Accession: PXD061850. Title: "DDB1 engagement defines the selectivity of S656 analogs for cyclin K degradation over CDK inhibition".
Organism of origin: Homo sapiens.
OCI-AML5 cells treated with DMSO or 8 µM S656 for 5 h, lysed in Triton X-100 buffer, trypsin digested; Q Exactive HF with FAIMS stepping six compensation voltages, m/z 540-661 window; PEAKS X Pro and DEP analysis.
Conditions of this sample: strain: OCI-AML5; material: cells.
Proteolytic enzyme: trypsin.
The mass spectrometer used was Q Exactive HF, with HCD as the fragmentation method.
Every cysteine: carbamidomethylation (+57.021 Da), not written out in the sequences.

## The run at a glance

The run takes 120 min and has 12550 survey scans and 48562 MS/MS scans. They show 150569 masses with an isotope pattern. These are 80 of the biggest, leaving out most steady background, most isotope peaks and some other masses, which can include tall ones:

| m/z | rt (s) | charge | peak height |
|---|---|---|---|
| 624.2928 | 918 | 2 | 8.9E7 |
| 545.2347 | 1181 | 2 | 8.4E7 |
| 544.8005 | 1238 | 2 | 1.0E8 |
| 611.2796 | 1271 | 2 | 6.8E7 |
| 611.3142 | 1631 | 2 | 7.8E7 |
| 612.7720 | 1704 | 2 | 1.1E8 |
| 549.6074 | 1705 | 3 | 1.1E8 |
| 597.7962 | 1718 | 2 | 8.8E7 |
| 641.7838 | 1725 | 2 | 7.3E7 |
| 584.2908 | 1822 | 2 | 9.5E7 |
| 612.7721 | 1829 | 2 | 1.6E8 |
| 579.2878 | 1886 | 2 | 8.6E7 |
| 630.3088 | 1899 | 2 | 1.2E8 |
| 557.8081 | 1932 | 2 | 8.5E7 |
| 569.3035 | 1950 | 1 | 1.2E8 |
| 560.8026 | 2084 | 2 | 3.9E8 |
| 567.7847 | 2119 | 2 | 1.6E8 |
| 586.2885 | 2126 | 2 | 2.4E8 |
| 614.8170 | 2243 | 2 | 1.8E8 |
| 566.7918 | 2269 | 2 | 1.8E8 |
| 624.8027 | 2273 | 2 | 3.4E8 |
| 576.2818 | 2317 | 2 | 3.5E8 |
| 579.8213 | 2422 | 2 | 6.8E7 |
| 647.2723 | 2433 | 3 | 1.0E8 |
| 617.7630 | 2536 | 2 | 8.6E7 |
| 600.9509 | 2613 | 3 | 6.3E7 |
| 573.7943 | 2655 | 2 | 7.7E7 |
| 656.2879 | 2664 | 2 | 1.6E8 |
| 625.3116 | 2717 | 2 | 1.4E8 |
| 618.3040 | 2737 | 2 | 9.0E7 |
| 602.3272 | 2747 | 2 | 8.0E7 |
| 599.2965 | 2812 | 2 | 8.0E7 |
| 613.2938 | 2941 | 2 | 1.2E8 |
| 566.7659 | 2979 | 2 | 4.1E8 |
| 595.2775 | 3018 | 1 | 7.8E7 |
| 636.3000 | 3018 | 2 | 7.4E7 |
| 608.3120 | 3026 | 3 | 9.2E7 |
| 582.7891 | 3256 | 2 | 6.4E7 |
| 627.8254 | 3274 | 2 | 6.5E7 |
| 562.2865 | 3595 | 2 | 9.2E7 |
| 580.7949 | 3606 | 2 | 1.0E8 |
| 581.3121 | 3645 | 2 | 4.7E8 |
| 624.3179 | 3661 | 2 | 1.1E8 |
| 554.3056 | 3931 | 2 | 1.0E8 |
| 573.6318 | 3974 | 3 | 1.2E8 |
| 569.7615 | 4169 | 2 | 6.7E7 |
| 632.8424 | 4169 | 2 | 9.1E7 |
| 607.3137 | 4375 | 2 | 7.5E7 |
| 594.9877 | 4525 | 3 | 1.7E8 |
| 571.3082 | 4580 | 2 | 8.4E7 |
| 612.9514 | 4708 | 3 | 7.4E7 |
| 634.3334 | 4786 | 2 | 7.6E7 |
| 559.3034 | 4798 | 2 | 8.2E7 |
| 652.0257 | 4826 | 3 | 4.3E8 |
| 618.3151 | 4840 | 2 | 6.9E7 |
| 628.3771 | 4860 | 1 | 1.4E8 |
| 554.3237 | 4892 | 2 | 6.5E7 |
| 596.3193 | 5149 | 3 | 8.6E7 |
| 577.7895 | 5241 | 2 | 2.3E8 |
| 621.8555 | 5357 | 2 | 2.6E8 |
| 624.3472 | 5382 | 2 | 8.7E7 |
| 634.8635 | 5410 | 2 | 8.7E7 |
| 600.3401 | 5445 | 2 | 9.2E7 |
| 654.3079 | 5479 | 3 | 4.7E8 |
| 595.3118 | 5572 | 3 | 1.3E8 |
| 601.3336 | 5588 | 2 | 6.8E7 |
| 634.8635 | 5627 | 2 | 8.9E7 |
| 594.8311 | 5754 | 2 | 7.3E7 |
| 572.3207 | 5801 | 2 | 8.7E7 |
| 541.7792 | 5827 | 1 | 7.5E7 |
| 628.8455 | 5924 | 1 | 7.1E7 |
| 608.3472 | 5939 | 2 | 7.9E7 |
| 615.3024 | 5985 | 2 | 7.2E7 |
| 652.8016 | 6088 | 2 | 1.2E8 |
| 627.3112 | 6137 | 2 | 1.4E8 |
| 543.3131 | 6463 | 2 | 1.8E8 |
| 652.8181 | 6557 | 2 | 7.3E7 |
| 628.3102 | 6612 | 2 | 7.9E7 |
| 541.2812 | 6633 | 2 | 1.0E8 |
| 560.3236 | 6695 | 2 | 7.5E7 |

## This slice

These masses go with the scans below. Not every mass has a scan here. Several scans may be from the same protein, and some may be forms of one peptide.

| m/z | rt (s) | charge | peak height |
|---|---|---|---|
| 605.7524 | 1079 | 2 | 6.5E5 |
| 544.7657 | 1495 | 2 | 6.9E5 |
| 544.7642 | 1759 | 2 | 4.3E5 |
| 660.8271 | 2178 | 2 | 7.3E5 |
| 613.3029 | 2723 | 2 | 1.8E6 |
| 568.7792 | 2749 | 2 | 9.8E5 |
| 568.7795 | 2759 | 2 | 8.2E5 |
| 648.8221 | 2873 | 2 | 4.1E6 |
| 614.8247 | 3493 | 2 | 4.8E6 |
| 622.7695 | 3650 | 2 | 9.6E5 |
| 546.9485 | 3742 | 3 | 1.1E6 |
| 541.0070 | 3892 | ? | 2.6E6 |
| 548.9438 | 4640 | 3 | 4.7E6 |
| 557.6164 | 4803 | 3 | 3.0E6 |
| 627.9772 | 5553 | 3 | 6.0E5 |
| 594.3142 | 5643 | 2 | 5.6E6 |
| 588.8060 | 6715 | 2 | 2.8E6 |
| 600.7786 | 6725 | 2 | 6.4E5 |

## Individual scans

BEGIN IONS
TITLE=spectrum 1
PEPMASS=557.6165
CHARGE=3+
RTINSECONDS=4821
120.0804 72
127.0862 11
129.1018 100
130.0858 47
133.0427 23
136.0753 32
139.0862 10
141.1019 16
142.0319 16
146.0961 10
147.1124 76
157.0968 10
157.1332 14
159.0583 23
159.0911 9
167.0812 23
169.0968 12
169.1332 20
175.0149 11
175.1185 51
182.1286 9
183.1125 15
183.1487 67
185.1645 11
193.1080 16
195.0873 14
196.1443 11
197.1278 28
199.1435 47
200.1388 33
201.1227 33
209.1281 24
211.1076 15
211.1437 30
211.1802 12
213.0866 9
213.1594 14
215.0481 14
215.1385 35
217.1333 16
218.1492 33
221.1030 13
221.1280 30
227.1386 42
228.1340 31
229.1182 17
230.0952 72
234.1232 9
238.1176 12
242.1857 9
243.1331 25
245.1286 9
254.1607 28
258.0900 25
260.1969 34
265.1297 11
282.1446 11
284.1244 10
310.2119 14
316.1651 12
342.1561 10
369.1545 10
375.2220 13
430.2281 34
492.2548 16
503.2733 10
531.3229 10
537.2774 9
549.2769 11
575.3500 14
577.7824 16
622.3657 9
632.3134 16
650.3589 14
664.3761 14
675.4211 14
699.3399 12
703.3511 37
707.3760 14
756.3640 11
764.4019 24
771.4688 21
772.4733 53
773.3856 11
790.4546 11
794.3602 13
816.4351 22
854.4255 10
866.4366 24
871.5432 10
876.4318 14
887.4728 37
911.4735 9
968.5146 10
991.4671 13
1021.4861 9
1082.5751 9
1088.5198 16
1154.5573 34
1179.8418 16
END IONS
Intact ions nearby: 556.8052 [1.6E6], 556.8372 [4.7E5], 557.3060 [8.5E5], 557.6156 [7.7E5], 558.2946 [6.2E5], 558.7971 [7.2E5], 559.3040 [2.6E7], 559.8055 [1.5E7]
Fragment ions: 147.1124 = y1 +K, 260.1969 = y2 +L, 375.2220 = y3 +D, 707.3760 = y12^2, 258.0900 = b2 +[+26.0157]-AC, 794.3602 = b7, 1021.4861 = b9 +LN, 129.1018 = y1-H2O, 130.0858 = y1-NH3, 242.1857 = y2-H2O, 230.0952 = a2, 120.0804 = imm. F, 133.0427 = imm. C(cam)
Hits:
1) [+26.0157]-ACPRPEGLNFQDLK (75%)
2) something else (25%)
Protein: Replication protein A 32 kDa subunit (RPA2, P15927), if the peptide is right

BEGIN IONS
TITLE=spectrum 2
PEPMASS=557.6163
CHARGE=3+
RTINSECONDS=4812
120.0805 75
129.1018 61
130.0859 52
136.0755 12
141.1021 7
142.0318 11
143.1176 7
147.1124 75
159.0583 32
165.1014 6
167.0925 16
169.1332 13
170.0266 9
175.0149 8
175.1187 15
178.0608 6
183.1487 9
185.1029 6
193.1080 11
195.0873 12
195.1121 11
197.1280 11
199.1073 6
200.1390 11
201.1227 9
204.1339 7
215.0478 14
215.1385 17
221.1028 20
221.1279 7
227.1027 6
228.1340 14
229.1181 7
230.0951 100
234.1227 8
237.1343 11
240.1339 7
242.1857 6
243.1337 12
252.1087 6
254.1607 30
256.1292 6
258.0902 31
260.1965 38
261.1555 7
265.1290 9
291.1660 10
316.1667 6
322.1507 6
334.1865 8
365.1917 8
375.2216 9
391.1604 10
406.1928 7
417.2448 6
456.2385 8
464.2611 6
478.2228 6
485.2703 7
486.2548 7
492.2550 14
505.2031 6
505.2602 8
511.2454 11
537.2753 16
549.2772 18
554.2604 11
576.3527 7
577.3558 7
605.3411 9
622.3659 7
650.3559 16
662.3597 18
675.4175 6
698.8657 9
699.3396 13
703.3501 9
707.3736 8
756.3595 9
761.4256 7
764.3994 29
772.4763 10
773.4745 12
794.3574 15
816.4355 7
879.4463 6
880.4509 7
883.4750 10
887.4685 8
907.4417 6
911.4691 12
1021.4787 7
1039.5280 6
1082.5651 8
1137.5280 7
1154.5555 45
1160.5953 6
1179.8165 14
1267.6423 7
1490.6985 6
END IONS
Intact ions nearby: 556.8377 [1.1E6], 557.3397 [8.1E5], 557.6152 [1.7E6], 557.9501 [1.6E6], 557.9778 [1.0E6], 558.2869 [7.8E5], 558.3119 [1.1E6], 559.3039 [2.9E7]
Fragment ions: 147.1124 = y1 +K, 260.1965 = y2 +L, 375.2216 = y3 +D, 650.3559 = y5 +FQ, 764.3994 = y6 +N, 1160.5953 = y10, 707.3736 = y12^2 +PR, 258.0902 = b2 +[+26.0157]-AC, 511.2454 = b4 +PR, 256.1292 = b4^2, 794.3574 = b7 +PEG, 907.4417 = b8 +L, 1021.4787 = b9 +N, 129.1018 = y1-H2O, 130.0859 = y1-NH3, 242.1857 = y2-H2O, 485.2703 = y4-H2O, 486.2548 = y4-NH3, 698.8657 = y12-NH3^2, 230.0951 = a2, 879.4463 = a8, 391.1604 = internal-FQD, 505.2031 = internal-NFQD, 537.2753 = internal-PRPEG, 120.0805 = imm. F, 880.4509 = a8 iso1
Hits:
1) [+26.0157]-ACPRPEGLNFQDLK (90%)
Protein: Replication protein A 32 kDa subunit (RPA2, P15927)

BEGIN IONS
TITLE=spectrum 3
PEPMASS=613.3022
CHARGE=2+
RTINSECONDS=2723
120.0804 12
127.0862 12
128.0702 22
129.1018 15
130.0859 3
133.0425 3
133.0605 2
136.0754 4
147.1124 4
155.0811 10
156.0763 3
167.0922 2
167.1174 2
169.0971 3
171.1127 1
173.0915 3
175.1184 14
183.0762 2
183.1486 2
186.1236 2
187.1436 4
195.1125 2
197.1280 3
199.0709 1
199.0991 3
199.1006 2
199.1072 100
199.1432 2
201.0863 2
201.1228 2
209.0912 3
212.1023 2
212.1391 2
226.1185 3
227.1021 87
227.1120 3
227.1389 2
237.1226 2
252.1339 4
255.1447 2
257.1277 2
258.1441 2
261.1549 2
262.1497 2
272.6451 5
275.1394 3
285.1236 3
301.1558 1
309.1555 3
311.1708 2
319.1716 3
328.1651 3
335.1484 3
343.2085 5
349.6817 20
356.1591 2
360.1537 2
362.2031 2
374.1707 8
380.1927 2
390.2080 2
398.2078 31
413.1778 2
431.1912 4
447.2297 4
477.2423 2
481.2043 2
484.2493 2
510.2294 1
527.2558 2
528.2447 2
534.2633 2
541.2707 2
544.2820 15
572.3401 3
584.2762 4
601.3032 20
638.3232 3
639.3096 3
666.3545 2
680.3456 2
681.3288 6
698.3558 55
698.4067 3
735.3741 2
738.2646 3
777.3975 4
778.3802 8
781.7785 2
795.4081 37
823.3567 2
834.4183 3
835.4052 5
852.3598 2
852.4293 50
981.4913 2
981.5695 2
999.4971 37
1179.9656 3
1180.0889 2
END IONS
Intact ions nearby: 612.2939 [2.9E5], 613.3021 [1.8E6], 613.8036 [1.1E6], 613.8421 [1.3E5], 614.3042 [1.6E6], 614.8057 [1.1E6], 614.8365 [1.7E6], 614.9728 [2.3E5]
Fragment ions: 175.1184 = y1 +R, 262.1497 = y2 +S, 319.1716 = y3 +G, 390.2080 = y4 +A, 447.2297 = y5 +G, 544.2820 = y6 +P, 272.6451 = y6^2, 601.3032 = y7 +G, 301.1558 = y7^2, 698.3558 = y8 +P, 349.6817 = y8^2, 795.4081 = y9 +P, 398.2078 = y9^2, 852.4293 = y10 +G, 999.4971 = y11 +F, 227.1021 = b2 +[+26.0157]-AE, 374.1707 = b3 +F, 431.1912 = b4 +G, 528.2447 = b5 +P, 527.2558 = y6-NH3, 584.2762 = y7-NH3, 680.3456 = y8-H2O, 681.3288 = y8-NH3, 777.3975 = y9-H2O, 778.3802 = y9-NH3, 834.4183 = y10-H2O, 835.4052 = y10-NH3, 981.4913 = y11-H2O, 209.0912 = b2-H2O, 356.1591 = b3-H2O, 413.1778 = b4-H2O, 510.2294 = b5-H2O, 199.1072 = a2, 127.0862 = internal-GP-CO, 155.0811 = internal-GP, 167.1174 = internal-PP-CO, 195.1125 = internal-PP, 212.1023 = internal-GPG, 226.1185 = internal-PGA, 252.1339 = internal-GPP, 309.1555 = internal-GPPG, 380.1927 = internal-PGPGA, 477.2423 = internal-PPGPGA, 120.0804 = imm. F
Hits:
1) [+26.0157]-AEFGPPGPGAGSR (85%)
2) something else (15%)
Protein: Aminopeptidase B (RNPEP, Q9H4A4)

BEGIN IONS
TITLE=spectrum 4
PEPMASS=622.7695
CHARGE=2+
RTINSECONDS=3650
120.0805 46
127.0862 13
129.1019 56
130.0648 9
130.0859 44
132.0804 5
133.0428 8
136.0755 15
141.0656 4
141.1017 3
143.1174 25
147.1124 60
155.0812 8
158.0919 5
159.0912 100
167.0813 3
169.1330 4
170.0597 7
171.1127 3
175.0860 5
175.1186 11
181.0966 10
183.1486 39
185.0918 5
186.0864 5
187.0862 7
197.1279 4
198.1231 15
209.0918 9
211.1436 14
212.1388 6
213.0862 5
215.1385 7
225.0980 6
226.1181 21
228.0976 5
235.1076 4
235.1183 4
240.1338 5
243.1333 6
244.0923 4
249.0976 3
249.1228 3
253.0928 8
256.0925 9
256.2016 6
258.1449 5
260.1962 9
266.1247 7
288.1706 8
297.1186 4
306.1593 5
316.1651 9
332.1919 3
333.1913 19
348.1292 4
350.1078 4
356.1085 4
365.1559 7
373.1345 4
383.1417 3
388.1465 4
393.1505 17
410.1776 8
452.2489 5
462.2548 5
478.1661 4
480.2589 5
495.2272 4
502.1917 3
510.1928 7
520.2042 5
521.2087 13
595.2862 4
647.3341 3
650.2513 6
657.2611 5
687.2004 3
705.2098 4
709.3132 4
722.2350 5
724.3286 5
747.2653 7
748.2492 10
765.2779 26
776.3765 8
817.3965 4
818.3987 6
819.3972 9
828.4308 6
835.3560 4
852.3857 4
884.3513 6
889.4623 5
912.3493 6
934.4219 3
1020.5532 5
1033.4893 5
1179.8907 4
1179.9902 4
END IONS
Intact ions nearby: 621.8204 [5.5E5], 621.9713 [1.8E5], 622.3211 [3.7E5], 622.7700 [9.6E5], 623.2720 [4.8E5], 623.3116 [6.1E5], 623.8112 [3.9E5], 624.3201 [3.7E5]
Fragment ions: 147.1124 = y1 +K, 333.1913 = y2 +W, 480.2589 = y3 +F, 595.2862 = y4 +D, 724.3286 = y5 +E, 852.3857 = y6 +Q, 495.2272 = y7^2 +H, 141.0656 = b1 +[+26.0157]-N, 256.0925 = b2 +D, 393.1505 = b3 +H, 521.2087 = b4 +Q, 650.2513 = b5 +E, 765.2779 = b6 +D, 383.1417 = b6^2, 912.3493 = b7 +F, 129.1019 = y1-H2O, 130.0859 = y1-NH3, 316.1651 = y2-NH3, 835.3560 = y6-NH3, 747.2653 = b6-H2O, 748.2492 = b6-NH3, 228.0976 = a2, 365.1559 = a3, 884.3513 = a7, 225.0980 = internal-DH-CO, 253.0928 = internal-DH, 266.1247 = internal-HQ, 373.1345 = internal-QED, 510.1928 = internal-DHQE, 520.2042 = internal-QEDF, 120.0805 = imm. F, 159.0912 = imm. W
Hits:
1) [+26.0157]-NDHQEDFWK (90%)
Protein: Aminopeptidase B (RNPEP, Q9H4A4)

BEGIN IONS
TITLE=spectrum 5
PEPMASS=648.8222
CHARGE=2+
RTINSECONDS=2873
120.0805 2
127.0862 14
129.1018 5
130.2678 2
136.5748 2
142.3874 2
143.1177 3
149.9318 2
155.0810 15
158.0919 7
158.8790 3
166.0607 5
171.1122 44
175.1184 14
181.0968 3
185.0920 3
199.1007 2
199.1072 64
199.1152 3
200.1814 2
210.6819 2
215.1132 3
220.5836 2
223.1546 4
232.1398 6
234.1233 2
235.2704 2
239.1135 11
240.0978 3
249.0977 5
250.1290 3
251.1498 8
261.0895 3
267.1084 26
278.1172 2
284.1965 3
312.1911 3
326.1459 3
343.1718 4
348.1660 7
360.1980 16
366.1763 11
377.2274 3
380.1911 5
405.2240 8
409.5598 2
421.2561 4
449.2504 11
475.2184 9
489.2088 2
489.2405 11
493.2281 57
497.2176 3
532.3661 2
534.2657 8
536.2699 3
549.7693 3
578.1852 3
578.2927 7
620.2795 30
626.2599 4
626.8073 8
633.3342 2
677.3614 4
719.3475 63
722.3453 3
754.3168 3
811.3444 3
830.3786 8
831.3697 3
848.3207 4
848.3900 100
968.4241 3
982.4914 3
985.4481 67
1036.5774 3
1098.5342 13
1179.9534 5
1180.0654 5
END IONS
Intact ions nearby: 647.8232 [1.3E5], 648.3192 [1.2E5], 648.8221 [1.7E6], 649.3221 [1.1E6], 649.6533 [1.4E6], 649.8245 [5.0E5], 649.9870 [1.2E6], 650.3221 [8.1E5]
Fragment ions: 175.1184 = y1 +R, 232.1398 = y2 +G, 360.1980 = y3 +Q, 489.2405 = y4 +E, 620.2795 = y5 +M, 719.3475 = y6 +V, 848.3900 = y7 +E, 985.4481 = y8 +H, 493.2281 = y8^2, 1098.5342 = y9 +I, 549.7693 = y9^2, 199.1072 = b2 +[+26.0157]-TA, 312.1911 = b3 +I, 449.2504 = b4 +H, 578.2927 = b5 +E, 677.3614 = b6 +V, 158.0919 = y1-NH3, 215.1132 = y2-NH3, 343.1718 = y3-NH3, 830.3786 = y7-H2O, 831.3697 = y7-NH3, 968.4241 = y8-NH3, 181.0968 = b2-H2O, 171.1122 = a2, 284.1965 = a3, 421.2561 = a4, 223.1546 = internal-IH-CO, 239.1135 = internal-HE-CO, 249.0977 = internal-HE-H2O, 251.1498 = internal-IH, 261.0895 = internal-ME, 267.1084 = internal-HE, 348.1660 = internal-HEV-H2O, 366.1763 = internal-HEV, 380.1911 = internal-IHE, 497.2176 = internal-HEVM
Hits:
1) [+26.0157]-TAIHEVMEQGR (85%)
2) something else (15%)
Protein: DNA replication licensing factor MCM3 (MCM3, P25205)

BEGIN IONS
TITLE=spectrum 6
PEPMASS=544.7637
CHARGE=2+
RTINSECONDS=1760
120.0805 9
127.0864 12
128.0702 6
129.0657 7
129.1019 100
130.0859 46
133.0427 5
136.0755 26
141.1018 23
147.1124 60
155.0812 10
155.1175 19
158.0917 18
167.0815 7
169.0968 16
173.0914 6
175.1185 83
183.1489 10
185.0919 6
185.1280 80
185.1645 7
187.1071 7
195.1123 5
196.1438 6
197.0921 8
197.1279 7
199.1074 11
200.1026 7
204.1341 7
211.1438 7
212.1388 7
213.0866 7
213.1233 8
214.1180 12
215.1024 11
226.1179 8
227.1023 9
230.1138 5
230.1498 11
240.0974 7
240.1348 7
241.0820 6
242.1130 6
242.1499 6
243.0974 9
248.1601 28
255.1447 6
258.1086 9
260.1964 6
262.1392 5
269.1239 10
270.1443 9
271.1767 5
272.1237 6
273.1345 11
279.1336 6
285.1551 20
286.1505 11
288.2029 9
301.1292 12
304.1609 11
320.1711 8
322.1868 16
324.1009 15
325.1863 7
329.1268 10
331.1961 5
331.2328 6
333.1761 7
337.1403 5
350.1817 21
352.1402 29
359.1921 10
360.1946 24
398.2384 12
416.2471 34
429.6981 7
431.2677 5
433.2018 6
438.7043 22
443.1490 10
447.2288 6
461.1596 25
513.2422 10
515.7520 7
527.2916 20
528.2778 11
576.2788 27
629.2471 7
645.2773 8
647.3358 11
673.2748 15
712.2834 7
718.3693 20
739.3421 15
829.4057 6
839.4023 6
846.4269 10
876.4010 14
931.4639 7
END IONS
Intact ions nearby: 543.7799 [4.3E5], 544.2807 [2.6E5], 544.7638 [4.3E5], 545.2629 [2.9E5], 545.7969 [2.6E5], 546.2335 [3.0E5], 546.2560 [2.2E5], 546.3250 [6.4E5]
Fragment ions: 147.1124 = y1 +K, 248.1601 = y2 +T, 416.2471 = y4 +PA, 576.2788 = y5 +C, 739.3421 = y6 +Y, 876.4010 = y7 +H, 438.7043 = y7^2, 213.1233 = b2 +[+26.0157]-SV, 350.1817 = b3 +H, 513.2422 = b4 +Y, 673.2748 = b5 +C, 337.1403 = b5^2, 129.1019 = y1-H2O, 130.0859 = y1-NH3, 230.1498 = y2-H2O, 398.2384 = y4-H2O, 429.6981 = y7-H2O^2, 195.1123 = b2-H2O, 185.1280 = a2, 322.1868 = a3, 645.2773 = a5, 270.1443 = internal-PAT, 329.1268 = internal-CPA, 461.1596 = internal-HYC, 133.0427 = imm. C(cam), 136.0755 = imm. Y
Hits:
1) [+26.0157]-SVHYCPATK (85%)
2) something else (15%)
Protein: DNA replication licensing factor MCM3 (MCM3, P25205)

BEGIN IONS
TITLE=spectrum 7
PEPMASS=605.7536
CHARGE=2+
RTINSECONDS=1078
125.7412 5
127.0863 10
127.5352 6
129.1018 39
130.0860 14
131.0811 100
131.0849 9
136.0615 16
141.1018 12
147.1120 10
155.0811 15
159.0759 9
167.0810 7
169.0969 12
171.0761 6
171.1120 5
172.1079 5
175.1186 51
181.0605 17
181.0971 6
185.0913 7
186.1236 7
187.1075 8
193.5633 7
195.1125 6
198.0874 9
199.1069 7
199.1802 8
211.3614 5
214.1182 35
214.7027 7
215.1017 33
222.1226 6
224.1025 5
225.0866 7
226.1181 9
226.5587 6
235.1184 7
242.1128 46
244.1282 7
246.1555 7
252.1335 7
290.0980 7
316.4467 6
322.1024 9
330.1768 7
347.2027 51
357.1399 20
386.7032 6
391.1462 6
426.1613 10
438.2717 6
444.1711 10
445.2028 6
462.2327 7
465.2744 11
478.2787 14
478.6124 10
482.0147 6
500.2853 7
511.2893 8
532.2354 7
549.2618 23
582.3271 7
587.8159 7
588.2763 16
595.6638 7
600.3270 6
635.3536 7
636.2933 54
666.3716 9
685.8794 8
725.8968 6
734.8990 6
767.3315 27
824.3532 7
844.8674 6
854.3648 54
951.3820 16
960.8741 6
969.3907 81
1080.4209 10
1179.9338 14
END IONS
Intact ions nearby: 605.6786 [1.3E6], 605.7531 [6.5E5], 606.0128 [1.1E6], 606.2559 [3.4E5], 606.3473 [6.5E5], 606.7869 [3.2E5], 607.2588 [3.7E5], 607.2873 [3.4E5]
Fragment ions: 175.1186 = y1 +R, 246.1555 = y2 +A, 347.2027 = y3 +T, 462.2327 = y4 +D, 549.2618 = y5 +S, 636.2933 = y6 +S, 767.3315 = y7 +M, 854.3648 = y8 +S, 969.3907 = y9 +D, 242.1128 = b2 +[+26.0157]-SQ, 357.1399 = b3 +D, 444.1711 = b4 +S, 330.1768 = y3-NH3, 445.2028 = y4-NH3, 532.2354 = y5-NH3, 951.3820 = y9-H2O, 1080.4209 = y10-NH3, 224.1025 = b2-H2O, 225.0866 = b2-NH3, 426.1613 = b4-H2O, 214.1182 = a2, 290.0980 = internal-SSD, 391.1462 = internal-SSDT
Hits:
1) [+26.0157]-SQDSMSSDTAR (85%)
2) something else (15%)
Protein: DNA replication licensing factor MCM3 (MCM3, P25205)

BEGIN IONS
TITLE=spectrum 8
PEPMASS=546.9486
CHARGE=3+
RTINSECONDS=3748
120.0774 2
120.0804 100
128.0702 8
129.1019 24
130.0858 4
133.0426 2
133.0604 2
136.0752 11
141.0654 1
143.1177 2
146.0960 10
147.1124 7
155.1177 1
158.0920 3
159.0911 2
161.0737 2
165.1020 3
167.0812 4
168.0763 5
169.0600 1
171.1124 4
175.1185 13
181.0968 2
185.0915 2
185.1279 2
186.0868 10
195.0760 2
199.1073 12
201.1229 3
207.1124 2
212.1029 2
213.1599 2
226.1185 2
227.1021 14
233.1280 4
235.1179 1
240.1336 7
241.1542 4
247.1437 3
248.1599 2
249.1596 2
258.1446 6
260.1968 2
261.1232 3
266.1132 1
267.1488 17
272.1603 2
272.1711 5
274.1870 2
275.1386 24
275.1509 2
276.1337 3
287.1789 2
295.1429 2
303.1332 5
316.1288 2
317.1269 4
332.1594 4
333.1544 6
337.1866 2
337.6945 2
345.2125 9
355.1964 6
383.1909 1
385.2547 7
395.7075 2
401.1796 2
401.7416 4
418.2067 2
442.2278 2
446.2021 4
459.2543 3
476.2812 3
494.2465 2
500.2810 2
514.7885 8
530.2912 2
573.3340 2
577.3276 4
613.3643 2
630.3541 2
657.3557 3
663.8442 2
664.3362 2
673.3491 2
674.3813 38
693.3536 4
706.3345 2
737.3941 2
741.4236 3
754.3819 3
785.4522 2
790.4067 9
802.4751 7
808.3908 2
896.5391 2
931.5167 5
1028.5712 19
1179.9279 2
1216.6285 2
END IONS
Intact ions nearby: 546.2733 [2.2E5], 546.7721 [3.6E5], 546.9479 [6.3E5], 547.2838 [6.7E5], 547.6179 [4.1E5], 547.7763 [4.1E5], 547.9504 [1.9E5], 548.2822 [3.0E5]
Fragment ions: 175.1185 = y1 +R, 274.1870 = y2 +V, 476.2812 = y4 +TT, 577.3276 = y5 +T, 674.3813 = y6 +P, 337.6945 = y6^2, 802.4751 = y7 +K, 401.7416 = y7^2, 931.5167 = y8 +E, 1028.5712 = y9 +P, 514.7885 = y9^2, 1216.6285 = y11 +GM, 295.1429 = b2 +FF, 158.0920 = y1-NH3, 459.2543 = y4-NH3, 657.3557 = y6-NH3, 785.4522 = y7-NH3, 663.8442 = y12-H2O^2, 664.3362 = y12-NH3^2, 267.1488 = a2, 171.1124 = internal-PT-CO, 181.0968 = internal-PT-H2O, 186.0868 = internal-QG, 199.1073 = internal-PT, 201.1229 = internal-TV, 227.1021 = internal-PE, 240.1336 = internal-EK-H2O, 258.1446 = internal-EK, 276.1337 = internal-FQ, 317.1269 = internal-QGM, 333.1544 = internal-FQG, 337.1866 = internal-PEK-H2O, 355.1964 = internal-PEK, 120.0804 = imm. F
Hits:
1) FFQGMPEKPTTTVR (99%)
Protein: DNA mismatch repair protein Msh2 (MSH2, P43246)

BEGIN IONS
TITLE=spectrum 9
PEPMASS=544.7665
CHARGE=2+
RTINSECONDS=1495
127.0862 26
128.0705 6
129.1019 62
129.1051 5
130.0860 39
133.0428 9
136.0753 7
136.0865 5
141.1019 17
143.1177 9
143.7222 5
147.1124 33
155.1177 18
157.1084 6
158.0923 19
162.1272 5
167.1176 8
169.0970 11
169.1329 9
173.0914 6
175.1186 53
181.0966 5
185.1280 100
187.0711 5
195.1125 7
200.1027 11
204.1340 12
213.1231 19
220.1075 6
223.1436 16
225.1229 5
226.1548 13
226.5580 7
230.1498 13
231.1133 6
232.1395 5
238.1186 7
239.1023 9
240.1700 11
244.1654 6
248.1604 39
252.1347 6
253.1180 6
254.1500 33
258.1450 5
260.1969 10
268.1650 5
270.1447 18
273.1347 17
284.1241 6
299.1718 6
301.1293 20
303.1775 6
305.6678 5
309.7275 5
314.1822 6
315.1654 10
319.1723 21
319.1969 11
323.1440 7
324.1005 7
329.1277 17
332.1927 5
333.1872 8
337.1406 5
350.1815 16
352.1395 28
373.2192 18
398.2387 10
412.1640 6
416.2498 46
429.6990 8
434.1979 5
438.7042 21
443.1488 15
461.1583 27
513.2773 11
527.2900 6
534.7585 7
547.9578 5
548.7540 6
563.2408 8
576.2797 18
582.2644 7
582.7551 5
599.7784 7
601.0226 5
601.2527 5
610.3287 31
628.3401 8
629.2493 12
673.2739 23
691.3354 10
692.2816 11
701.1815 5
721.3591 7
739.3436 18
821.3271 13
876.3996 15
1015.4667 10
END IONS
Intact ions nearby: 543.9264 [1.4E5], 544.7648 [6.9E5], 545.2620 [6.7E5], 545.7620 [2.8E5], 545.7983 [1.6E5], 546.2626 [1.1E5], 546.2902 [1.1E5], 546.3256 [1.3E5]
Same precursor as scan 6, but 4 min earlier. Shared peaks include scan 6's b5^2, y1, y2, y4, y5, y6, y7 and y7^2.
Fragment ions: 147.1124 = y1 +K, 248.1604 = y2 +T, 319.1969 = y3 +A, 416.2498 = y4 +P, 576.2797 = y5 +C, 739.3436 = y6 +Y, 876.3996 = y7 +H, 438.7042 = y7^2, 213.1231 = b2 +[+26.0157]-SV, 350.1815 = b3 +H, 673.2739 = b5 +YC, 337.1406 = b5^2, 129.1019 = y1-H2O, 130.0860 = y1-NH3, 230.1498 = y2-H2O, 398.2387 = y4-H2O, 429.6990 = y7-H2O^2, 195.1125 = b2-H2O, 185.1280 = a2, 252.1347 = internal-PAT-H2O, 270.1447 = internal-PAT, 329.1277 = internal-CPA, 461.1583 = internal-HYC, 133.0428 = imm. C(cam), 136.0753 = imm. Y
Hits:
1) [+26.0157]-SVHYCPATK (90%)
Protein: DNA replication licensing factor MCM3 (MCM3, P25205)

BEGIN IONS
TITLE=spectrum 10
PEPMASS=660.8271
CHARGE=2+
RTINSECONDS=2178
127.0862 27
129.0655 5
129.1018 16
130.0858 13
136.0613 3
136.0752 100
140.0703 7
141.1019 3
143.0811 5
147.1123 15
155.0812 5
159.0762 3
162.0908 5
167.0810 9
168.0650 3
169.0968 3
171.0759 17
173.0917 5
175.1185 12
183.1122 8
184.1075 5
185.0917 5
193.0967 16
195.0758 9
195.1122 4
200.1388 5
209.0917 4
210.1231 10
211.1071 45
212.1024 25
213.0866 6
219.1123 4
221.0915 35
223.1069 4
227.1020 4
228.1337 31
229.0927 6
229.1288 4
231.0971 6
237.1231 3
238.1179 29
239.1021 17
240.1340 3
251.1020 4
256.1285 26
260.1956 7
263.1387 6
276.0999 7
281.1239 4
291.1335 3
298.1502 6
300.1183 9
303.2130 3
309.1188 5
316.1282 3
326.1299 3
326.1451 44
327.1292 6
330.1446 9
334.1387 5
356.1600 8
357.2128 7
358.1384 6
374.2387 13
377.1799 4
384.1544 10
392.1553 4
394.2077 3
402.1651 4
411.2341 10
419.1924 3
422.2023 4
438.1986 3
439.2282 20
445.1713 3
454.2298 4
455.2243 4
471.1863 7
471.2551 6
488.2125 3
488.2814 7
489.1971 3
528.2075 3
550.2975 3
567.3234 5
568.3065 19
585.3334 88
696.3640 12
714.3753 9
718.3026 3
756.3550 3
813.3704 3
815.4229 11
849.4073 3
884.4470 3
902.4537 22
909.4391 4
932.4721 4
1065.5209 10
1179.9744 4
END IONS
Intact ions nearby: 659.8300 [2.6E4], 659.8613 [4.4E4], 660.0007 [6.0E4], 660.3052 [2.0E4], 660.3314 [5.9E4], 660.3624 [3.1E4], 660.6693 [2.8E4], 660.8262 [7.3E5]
Fragment ions: 147.1123 = y1 +K, 260.1956 = y2 +L, 374.2387 = y3 +N, 488.2814 = y4 +N, 585.3334 = y5 +P, 714.3753 = y6 +E, 815.4229 = y7 +T, 902.4537 = y8 +S, 1065.5209 = y9 +Y, 155.0812 = b1 +[+26.0157]-Q, 256.1285 = b2 +T, 419.1924 = b3 +Y, 129.1018 = y1-H2O, 130.0858 = y1-NH3, 357.2128 = y3-NH3, 471.2551 = y4-NH3, 568.3065 = y5-NH3, 696.3640 = y6-H2O, 884.4470 = y8-H2O, 238.1179 = b2-H2O, 239.1021 = b2-NH3, 402.1651 = b3-NH3, 488.2125 = b4-H2O, 489.1971 = b4-NH3, 718.3026 = b6-H2O, 127.0862 = a1, 228.1337 = a2, 184.1075 = internal-PN-CO, 209.0917 = internal-EP-H2O, 212.1024 = internal-PN, 213.0866 = internal-TE-H2O, 223.1069 = internal-YS-CO, 227.1020 = internal-EP, 229.0927 = internal-NN, 231.0971 = internal-TE, 251.1020 = internal-YS, 326.1451 = internal-PNN, 439.2282 = internal-PNNL, 136.0752 = imm. Y
Hits:
1) [+26.0157]-QTYSTEPNNLK (90%)
Protein: Large ribosomal subunit protein eL28 (RPL28, P46779)

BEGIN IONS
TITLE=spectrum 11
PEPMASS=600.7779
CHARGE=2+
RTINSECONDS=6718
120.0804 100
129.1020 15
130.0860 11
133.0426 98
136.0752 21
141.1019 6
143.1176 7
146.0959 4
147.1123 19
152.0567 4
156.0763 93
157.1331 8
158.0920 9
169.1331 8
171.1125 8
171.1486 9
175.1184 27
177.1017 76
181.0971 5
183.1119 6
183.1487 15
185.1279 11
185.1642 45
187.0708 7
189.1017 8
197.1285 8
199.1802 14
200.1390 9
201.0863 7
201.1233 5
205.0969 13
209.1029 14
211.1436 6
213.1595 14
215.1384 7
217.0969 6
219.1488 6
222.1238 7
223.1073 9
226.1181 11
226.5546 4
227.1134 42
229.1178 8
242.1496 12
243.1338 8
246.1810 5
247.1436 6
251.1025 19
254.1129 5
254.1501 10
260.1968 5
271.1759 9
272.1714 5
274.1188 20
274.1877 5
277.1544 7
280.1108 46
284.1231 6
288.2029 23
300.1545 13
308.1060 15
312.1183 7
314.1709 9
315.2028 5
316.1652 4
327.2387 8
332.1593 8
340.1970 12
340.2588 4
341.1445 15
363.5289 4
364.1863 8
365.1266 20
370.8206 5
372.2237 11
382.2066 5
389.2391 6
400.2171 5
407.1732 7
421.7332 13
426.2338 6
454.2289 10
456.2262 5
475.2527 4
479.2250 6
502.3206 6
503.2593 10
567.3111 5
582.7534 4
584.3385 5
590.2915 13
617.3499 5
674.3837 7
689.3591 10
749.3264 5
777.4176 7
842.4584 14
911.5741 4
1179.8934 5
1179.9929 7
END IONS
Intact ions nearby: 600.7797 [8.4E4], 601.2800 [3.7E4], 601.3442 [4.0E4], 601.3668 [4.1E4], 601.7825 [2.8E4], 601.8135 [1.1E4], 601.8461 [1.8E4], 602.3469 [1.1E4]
Fragment ions: 156.0763 = y1 +H, 227.1134 = y2 +A, 340.1970 = y3 +L, 503.2593 = y4 +Y, 590.2915 = y5 +S, 689.3591 = y6 +V, 205.0969 = b2 +GF, 365.1266 = b3 +C, 209.1029 = y2-H2O, 177.1017 = a2, 364.1863 = internal-SYL, 407.1732 = internal-CFV, 120.0804 = imm. F, 133.0426 = imm. C(cam), 136.0752 = imm. Y
Hits:
1) GFCFVSYLAH (99%)
Protein: Aminopeptidase B (RNPEP, Q9H4A4)

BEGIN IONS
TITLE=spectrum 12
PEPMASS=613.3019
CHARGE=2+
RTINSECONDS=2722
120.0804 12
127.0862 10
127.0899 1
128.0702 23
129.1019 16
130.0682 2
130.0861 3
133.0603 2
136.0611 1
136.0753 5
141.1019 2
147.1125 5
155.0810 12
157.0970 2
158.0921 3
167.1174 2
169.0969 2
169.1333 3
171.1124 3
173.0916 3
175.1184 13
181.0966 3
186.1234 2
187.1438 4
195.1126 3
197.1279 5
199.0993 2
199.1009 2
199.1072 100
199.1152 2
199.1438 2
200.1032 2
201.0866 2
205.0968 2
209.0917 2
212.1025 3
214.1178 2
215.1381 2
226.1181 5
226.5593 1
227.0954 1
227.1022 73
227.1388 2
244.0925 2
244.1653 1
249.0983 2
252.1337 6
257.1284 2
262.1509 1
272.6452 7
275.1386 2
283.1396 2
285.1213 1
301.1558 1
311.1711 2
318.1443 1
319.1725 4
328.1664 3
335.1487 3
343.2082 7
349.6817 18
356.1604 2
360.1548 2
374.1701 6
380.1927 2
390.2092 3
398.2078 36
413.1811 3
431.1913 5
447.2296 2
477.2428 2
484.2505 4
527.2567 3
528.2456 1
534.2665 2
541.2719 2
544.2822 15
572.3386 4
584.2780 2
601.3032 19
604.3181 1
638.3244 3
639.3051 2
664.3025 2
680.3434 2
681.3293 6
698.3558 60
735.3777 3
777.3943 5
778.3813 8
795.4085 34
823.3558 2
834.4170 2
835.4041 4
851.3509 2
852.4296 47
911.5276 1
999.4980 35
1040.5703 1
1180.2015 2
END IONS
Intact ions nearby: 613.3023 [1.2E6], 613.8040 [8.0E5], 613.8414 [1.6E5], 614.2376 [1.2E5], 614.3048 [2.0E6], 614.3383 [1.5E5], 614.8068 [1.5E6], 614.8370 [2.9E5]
Same precursor as scan 3 and at about the same time. Shared peaks include scan 3's y7, y7^2, y8, y8^2, y9, y9^2, y10 and y11.
Fragment ions: 175.1184 = y1 +R, 262.1509 = y2 +S, 319.1725 = y3 +G, 390.2092 = y4 +A, 447.2296 = y5 +G, 544.2822 = y6 +P, 272.6452 = y6^2, 601.3032 = y7 +G, 301.1558 = y7^2, 698.3558 = y8 +P, 349.6817 = y8^2, 795.4085 = y9 +P, 398.2078 = y9^2, 852.4296 = y10 +G, 999.4980 = y11 +F, 227.1022 = b2 +[+26.0157]-AE, 374.1701 = b3 +F, 431.1913 = b4 +G, 528.2456 = b5 +P, 158.0921 = y1-NH3, 527.2567 = y6-NH3, 584.2780 = y7-NH3, 680.3434 = y8-H2O, 681.3293 = y8-NH3, 777.3943 = y9-H2O, 778.3813 = y9-NH3, 834.4170 = y10-H2O, 835.4041 = y10-NH3, 209.0917 = b2-H2O, 356.1604 = b3-H2O, 413.1811 = b4-H2O, 664.3025 = b7-H2O, 199.1072 = a2, 127.0862 = internal-GP-CO, 155.0810 = internal-GP, 167.1174 = internal-PP-CO, 195.1126 = internal-PP, 205.0968 = internal-FG, 212.1025 = internal-GPG, 226.1181 = internal-PGA, 252.1337 = internal-GPP, 283.1396 = internal-GPGA, 380.1927 = internal-PGPGA, 477.2428 = internal-PPGPGA, 120.0804 = imm. F
Hits:
1) [+26.0157]-AEFGPPGPGAGSR (90%)
Protein: Aminopeptidase B (RNPEP, Q9H4A4)

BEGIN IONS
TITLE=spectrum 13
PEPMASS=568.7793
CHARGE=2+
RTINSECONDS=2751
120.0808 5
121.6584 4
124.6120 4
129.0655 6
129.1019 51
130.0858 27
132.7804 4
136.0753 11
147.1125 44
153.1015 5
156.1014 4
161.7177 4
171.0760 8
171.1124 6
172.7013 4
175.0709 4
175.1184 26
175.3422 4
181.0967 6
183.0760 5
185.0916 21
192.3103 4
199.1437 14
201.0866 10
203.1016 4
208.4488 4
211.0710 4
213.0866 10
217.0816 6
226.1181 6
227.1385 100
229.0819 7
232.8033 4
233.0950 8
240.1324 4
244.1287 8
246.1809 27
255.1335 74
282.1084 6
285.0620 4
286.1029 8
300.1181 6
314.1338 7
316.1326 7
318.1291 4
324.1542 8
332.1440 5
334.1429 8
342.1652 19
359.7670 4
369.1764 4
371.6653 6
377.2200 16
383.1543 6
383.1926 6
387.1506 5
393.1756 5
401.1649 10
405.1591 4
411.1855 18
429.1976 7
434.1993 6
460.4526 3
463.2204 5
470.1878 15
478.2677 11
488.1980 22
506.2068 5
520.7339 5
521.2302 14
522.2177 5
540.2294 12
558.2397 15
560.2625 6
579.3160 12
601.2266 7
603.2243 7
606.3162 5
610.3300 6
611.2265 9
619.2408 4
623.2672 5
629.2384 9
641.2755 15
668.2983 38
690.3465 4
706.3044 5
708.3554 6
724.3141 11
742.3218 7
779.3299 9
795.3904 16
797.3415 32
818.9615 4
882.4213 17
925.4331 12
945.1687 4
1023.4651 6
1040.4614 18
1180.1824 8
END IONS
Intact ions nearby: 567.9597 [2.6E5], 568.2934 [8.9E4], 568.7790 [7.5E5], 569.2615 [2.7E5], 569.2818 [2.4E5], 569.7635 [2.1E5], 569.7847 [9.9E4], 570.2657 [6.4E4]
Fragment ions: 147.1125 = y1 +K, 246.1809 = y2 +V, 377.2200 = y3 +M, 478.2677 = y4 +T, 579.3160 = y5 +T, 708.3554 = y6 +E, 795.3904 = y7 +S, 882.4213 = y8 +S, 255.1335 = b2 +[+26.0157]-LD, 342.1652 = b3 +S, 429.1976 = b4 +S, 558.2397 = b5 +E, 129.1019 = y1-H2O, 130.0858 = y1-NH3, 690.3465 = y6-H2O, 324.1542 = b3-H2O, 411.1855 = b4-H2O, 540.2294 = b5-H2O, 641.2755 = b6-H2O, 742.3218 = b7-H2O, 227.1385 = a2, 560.2625 = p-NH3^2, 175.0709 = internal-SS, 185.0916 = internal-TT-H2O, 203.1016 = internal-TT, 217.0816 = internal-SE, 233.0950 = internal-TM, 300.1181 = internal-SET-H2O, 314.1338 = internal-ETT-H2O, 316.1326 = internal-TTM-H2O, 318.1291 = internal-SET, 332.1440 = internal-ETT, 334.1429 = internal-TTM, 405.1591 = internal-SSET
Hits:
1) [+26.0157]-LDSSETTMVK (85%)
2) something else (15%)
Protein: SUMO-activating enzyme subunit 1 (SAE1, Q9UBE0)

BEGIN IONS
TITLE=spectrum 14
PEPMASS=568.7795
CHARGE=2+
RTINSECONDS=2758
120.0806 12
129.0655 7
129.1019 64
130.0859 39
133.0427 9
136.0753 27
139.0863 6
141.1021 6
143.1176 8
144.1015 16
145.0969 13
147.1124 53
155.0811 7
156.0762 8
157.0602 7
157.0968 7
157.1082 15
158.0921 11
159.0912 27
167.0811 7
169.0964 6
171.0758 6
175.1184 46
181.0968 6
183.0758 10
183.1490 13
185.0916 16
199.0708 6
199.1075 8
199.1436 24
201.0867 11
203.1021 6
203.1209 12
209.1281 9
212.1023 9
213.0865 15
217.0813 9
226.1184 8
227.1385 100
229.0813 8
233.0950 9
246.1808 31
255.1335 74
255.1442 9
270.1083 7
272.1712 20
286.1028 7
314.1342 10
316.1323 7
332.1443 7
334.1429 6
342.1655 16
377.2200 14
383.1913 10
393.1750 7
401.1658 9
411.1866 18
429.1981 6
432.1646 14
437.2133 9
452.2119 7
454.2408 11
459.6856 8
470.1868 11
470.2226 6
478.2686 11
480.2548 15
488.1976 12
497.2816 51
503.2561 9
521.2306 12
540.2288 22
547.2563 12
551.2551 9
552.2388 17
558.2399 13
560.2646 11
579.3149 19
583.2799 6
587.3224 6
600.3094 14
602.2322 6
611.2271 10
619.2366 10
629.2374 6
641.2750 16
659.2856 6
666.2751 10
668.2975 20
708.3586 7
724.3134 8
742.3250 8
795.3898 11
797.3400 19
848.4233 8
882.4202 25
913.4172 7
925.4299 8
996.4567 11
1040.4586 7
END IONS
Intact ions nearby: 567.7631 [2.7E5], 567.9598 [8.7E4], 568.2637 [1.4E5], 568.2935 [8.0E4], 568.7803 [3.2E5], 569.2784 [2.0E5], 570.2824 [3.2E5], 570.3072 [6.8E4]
The same precursor as scan 13 and at about the same time. Recurring here: scan 13's y1, y2, y3, y4, y5, y6, y7 and y8.
Fragment ions: 147.1124 = y1 +K, 246.1808 = y2 +V, 377.2200 = y3 +M, 478.2686 = y4 +T, 579.3149 = y5 +T, 708.3586 = y6 +E, 795.3898 = y7 +S, 882.4202 = y8 +S, 255.1335 = b2 +[+26.0157]-LD, 342.1655 = b3 +S, 429.1981 = b4 +S, 558.2399 = b5 +E, 659.2856 = b6 +T, 129.1019 = y1-H2O, 130.0859 = y1-NH3, 411.1866 = b4-H2O, 540.2288 = b5-H2O, 641.2750 = b6-H2O, 742.3250 = b7-H2O, 227.1385 = a2, 560.2646 = p-NH3^2, 314.1342 = internal-ETT-H2O, 316.1323 = internal-TTM-H2O, 332.1443 = internal-ETT, 334.1429 = internal-TTM
Hits:
1) [+26.0157]-LDSSETTMVK (90%)
Protein: SUMO-activating enzyme subunit 1 (SAE1, Q9UBE0)

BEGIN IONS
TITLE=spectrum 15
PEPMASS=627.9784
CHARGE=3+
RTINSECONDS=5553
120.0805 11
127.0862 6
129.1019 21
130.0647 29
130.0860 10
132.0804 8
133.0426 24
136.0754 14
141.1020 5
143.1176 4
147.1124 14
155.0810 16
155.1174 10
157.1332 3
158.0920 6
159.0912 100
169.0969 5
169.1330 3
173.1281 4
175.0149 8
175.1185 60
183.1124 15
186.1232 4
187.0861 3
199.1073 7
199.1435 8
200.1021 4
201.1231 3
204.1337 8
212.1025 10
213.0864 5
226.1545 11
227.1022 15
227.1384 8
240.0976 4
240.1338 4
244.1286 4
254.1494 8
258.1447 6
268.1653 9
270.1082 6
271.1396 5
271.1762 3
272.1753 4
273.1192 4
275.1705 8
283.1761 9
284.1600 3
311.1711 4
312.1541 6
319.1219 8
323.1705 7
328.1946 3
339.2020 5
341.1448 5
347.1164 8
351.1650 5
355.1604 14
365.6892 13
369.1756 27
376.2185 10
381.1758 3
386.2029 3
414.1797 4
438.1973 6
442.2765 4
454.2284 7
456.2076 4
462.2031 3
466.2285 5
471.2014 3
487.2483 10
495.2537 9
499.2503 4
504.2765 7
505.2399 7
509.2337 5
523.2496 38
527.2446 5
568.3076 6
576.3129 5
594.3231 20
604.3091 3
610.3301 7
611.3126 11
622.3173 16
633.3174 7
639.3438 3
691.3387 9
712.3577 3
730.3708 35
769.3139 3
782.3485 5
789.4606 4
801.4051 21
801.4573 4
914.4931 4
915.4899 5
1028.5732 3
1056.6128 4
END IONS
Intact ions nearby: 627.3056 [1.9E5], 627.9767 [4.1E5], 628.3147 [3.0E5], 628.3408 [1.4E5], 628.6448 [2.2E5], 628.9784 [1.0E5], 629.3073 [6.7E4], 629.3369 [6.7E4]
Fragment ions: 147.1124 = y1 +K, 204.1337 = y2 +G, 275.1705 = y3 +A, 376.2185 = y4 +T, 504.2765 = y5 +Q, 633.3174 = y6 +E, 730.3708 = y7 +P, 365.6892 = y7^2, 801.4051 = y8 +A, 914.4931 = y9 +L, 183.1124 = b2 +[+26.0157]-VG, 312.1541 = b3 +E, 369.1756 = b4 +G, 466.2285 = b5 +P, 523.2496 = b6 +G, 622.3173 = b7 +V, 782.3485 = b8 +C, 129.1019 = y1-H2O, 130.0860 = y1-NH3, 186.1232 = y2-H2O, 258.1447 = y3-NH3, 487.2483 = y5-NH3, 244.1286 = y5-NH3^2, 712.3577 = y7-H2O, 351.1650 = b4-H2O, 505.2399 = b6-H2O, 604.3091 = b7-H2O, 155.1174 = a2, 284.1600 = a3, 495.2537 = a6, 594.3231 = a7, 127.0862 = internal-GP-CO, 141.1020 = internal-AP-CO, 155.0810 = internal-GP, 169.0969 = internal-AP, 199.1073 = internal-PE-CO, 212.1025 = internal-GPG, 227.1022 = internal-PE, 254.1494 = internal-PGV, 311.1711 = internal-GPGV, 319.1219 = internal-CW-CO, 341.1448 = internal-GEGP, 347.1164 = internal-CW, 355.1604 = internal-PEQ, 414.1797 = internal-PGVC, 456.2076 = internal-PEQT, 527.2446 = internal-PEQTA, 133.0426 = imm. C(cam), 159.0912 = imm. W, 915.4899 = y9 iso1
Hits:
1) [+26.0157]-VGEGPGVCWLAPEQTAGK (90%)
Protein: Aminopeptidase B (RNPEP, Q9H4A4)

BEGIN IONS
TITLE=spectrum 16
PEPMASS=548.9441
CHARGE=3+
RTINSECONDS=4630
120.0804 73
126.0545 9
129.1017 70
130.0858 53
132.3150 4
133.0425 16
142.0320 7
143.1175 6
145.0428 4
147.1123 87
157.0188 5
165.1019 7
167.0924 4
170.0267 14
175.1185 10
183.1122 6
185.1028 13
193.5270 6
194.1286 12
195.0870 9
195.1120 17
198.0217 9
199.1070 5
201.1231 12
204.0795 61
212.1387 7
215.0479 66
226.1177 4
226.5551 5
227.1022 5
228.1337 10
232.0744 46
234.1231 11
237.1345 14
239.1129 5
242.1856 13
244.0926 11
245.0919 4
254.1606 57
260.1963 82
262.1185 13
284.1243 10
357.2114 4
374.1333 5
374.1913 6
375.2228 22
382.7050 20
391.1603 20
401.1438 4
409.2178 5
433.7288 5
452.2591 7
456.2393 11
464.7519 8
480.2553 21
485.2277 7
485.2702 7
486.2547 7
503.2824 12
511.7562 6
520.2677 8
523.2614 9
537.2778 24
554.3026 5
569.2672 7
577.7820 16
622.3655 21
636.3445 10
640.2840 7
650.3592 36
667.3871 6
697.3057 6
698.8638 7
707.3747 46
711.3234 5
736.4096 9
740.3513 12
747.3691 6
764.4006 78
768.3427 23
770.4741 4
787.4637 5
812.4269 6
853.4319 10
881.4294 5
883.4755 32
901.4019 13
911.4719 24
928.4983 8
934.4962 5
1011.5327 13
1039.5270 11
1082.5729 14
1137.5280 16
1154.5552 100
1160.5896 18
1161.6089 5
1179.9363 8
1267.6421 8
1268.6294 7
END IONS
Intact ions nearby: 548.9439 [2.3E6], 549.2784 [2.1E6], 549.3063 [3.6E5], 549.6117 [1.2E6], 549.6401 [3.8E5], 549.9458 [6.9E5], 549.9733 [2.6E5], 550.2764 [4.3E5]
Relative to scan 2, the neutral mass is about 26.02 Da lighter. Shared peaks include scan 2's y1, y2, y3, y10 and y12^2. Shifted by that mass: scan 2's b2 to 232.0744, b4 to 485.2277, b7 to 768.3427, b8 to 881.4294.
Fragment ions: 147.1123 = y1 +K, 260.1963 = y2 +L, 375.2228 = y3 +D, 503.2824 = y4 +Q, 934.4962 = y8, 1160.5896 = y10 +PE, 707.3747 = y12^2 +PR, 232.0744 = b2 +AC, 485.2277 = b4 +PR, 711.3234 = b6 +PE, 768.3427 = b7 +G, 881.4294 = b8 +L, 129.1017 = y1-H2O, 130.0858 = y1-NH3, 242.1856 = y2-H2O, 357.2114 = y3-H2O, 485.2702 = y4-H2O, 486.2547 = y4-NH3, 747.3691 = y6-NH3, 698.8638 = y12-NH3^2, 204.0795 = a2, 740.3513 = a7, 853.4319 = a8, 199.1070 = internal-PE-CO, 227.1022 = internal-PE, 228.1337 = internal-LN, 234.1231 = internal-NF-CO, 244.0926 = internal-QD, 254.1606 = internal-PR, 262.1185 = internal-NF, 284.1243 = internal-PEG, 391.1603 = internal-FQD, 480.2553 = internal-PRPE, 537.2778 = internal-PRPEG, 650.3592 = internal-PRPEGL, 120.0804 = imm. F, 133.0425 = imm. C(cam)
Hits:
1) ACPRPEGLNFQDLK (99%)
Protein: Replication protein A 32 kDa subunit (RPA2, P15927)

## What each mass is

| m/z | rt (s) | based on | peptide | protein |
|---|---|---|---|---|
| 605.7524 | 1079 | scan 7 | [+26.0157]-SQDSMSSDTAR | MCM3 |
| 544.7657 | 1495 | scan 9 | [+26.0157]-SVHYCPATK | MCM3 |
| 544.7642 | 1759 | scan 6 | [+26.0157]-SVHYCPATK | MCM3 |
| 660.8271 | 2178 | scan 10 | [+26.0157]-QTYSTEPNNLK | RPL28 |
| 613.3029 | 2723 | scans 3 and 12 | [+26.0157]-AEFGPPGPGAGSR | RNPEP |
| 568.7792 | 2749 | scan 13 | [+26.0157]-LDSSETTMVK | SAE1 |
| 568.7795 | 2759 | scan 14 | [+26.0157]-LDSSETTMVK | SAE1 |
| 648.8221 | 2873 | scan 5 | [+26.0157]-TAIHEVMEQGR | MCM3 |
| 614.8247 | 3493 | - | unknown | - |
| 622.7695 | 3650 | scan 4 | [+26.0157]-NDHQEDFWK | RNPEP |
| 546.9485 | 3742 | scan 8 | FFQGMPEKPTTTVR | MSH2 |
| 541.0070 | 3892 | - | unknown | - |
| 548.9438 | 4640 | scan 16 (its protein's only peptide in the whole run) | ACPRPEGLNFQDLK | RPA2 (rests on one peptide) |
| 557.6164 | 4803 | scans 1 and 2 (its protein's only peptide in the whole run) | [+26.0157]-ACPRPEGLNFQDLK | RPA2 (rests on one peptide) |
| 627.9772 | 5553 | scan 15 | [+26.0157]-VGEGPGVCWLAPEQTAGK | RNPEP |
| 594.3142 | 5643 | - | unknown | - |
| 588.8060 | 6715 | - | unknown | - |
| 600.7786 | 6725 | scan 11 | GFCFVSYLAH | RNPEP |

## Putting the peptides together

- Scans 3, 4, 11, 12 and 15: 4 peptides of Aminopeptidase B (RNPEP, Q9H4A4). These scans cover residues 45-57, 144-161, 417-426 and 582-590 of its 650 residues.
- Scans 5, 6, 7 and 9: 3 peptides of DNA replication licensing factor MCM3 (MCM3, P25205). These scans cover residues 144-152, 420-430 and 599-609 of its 808 residues.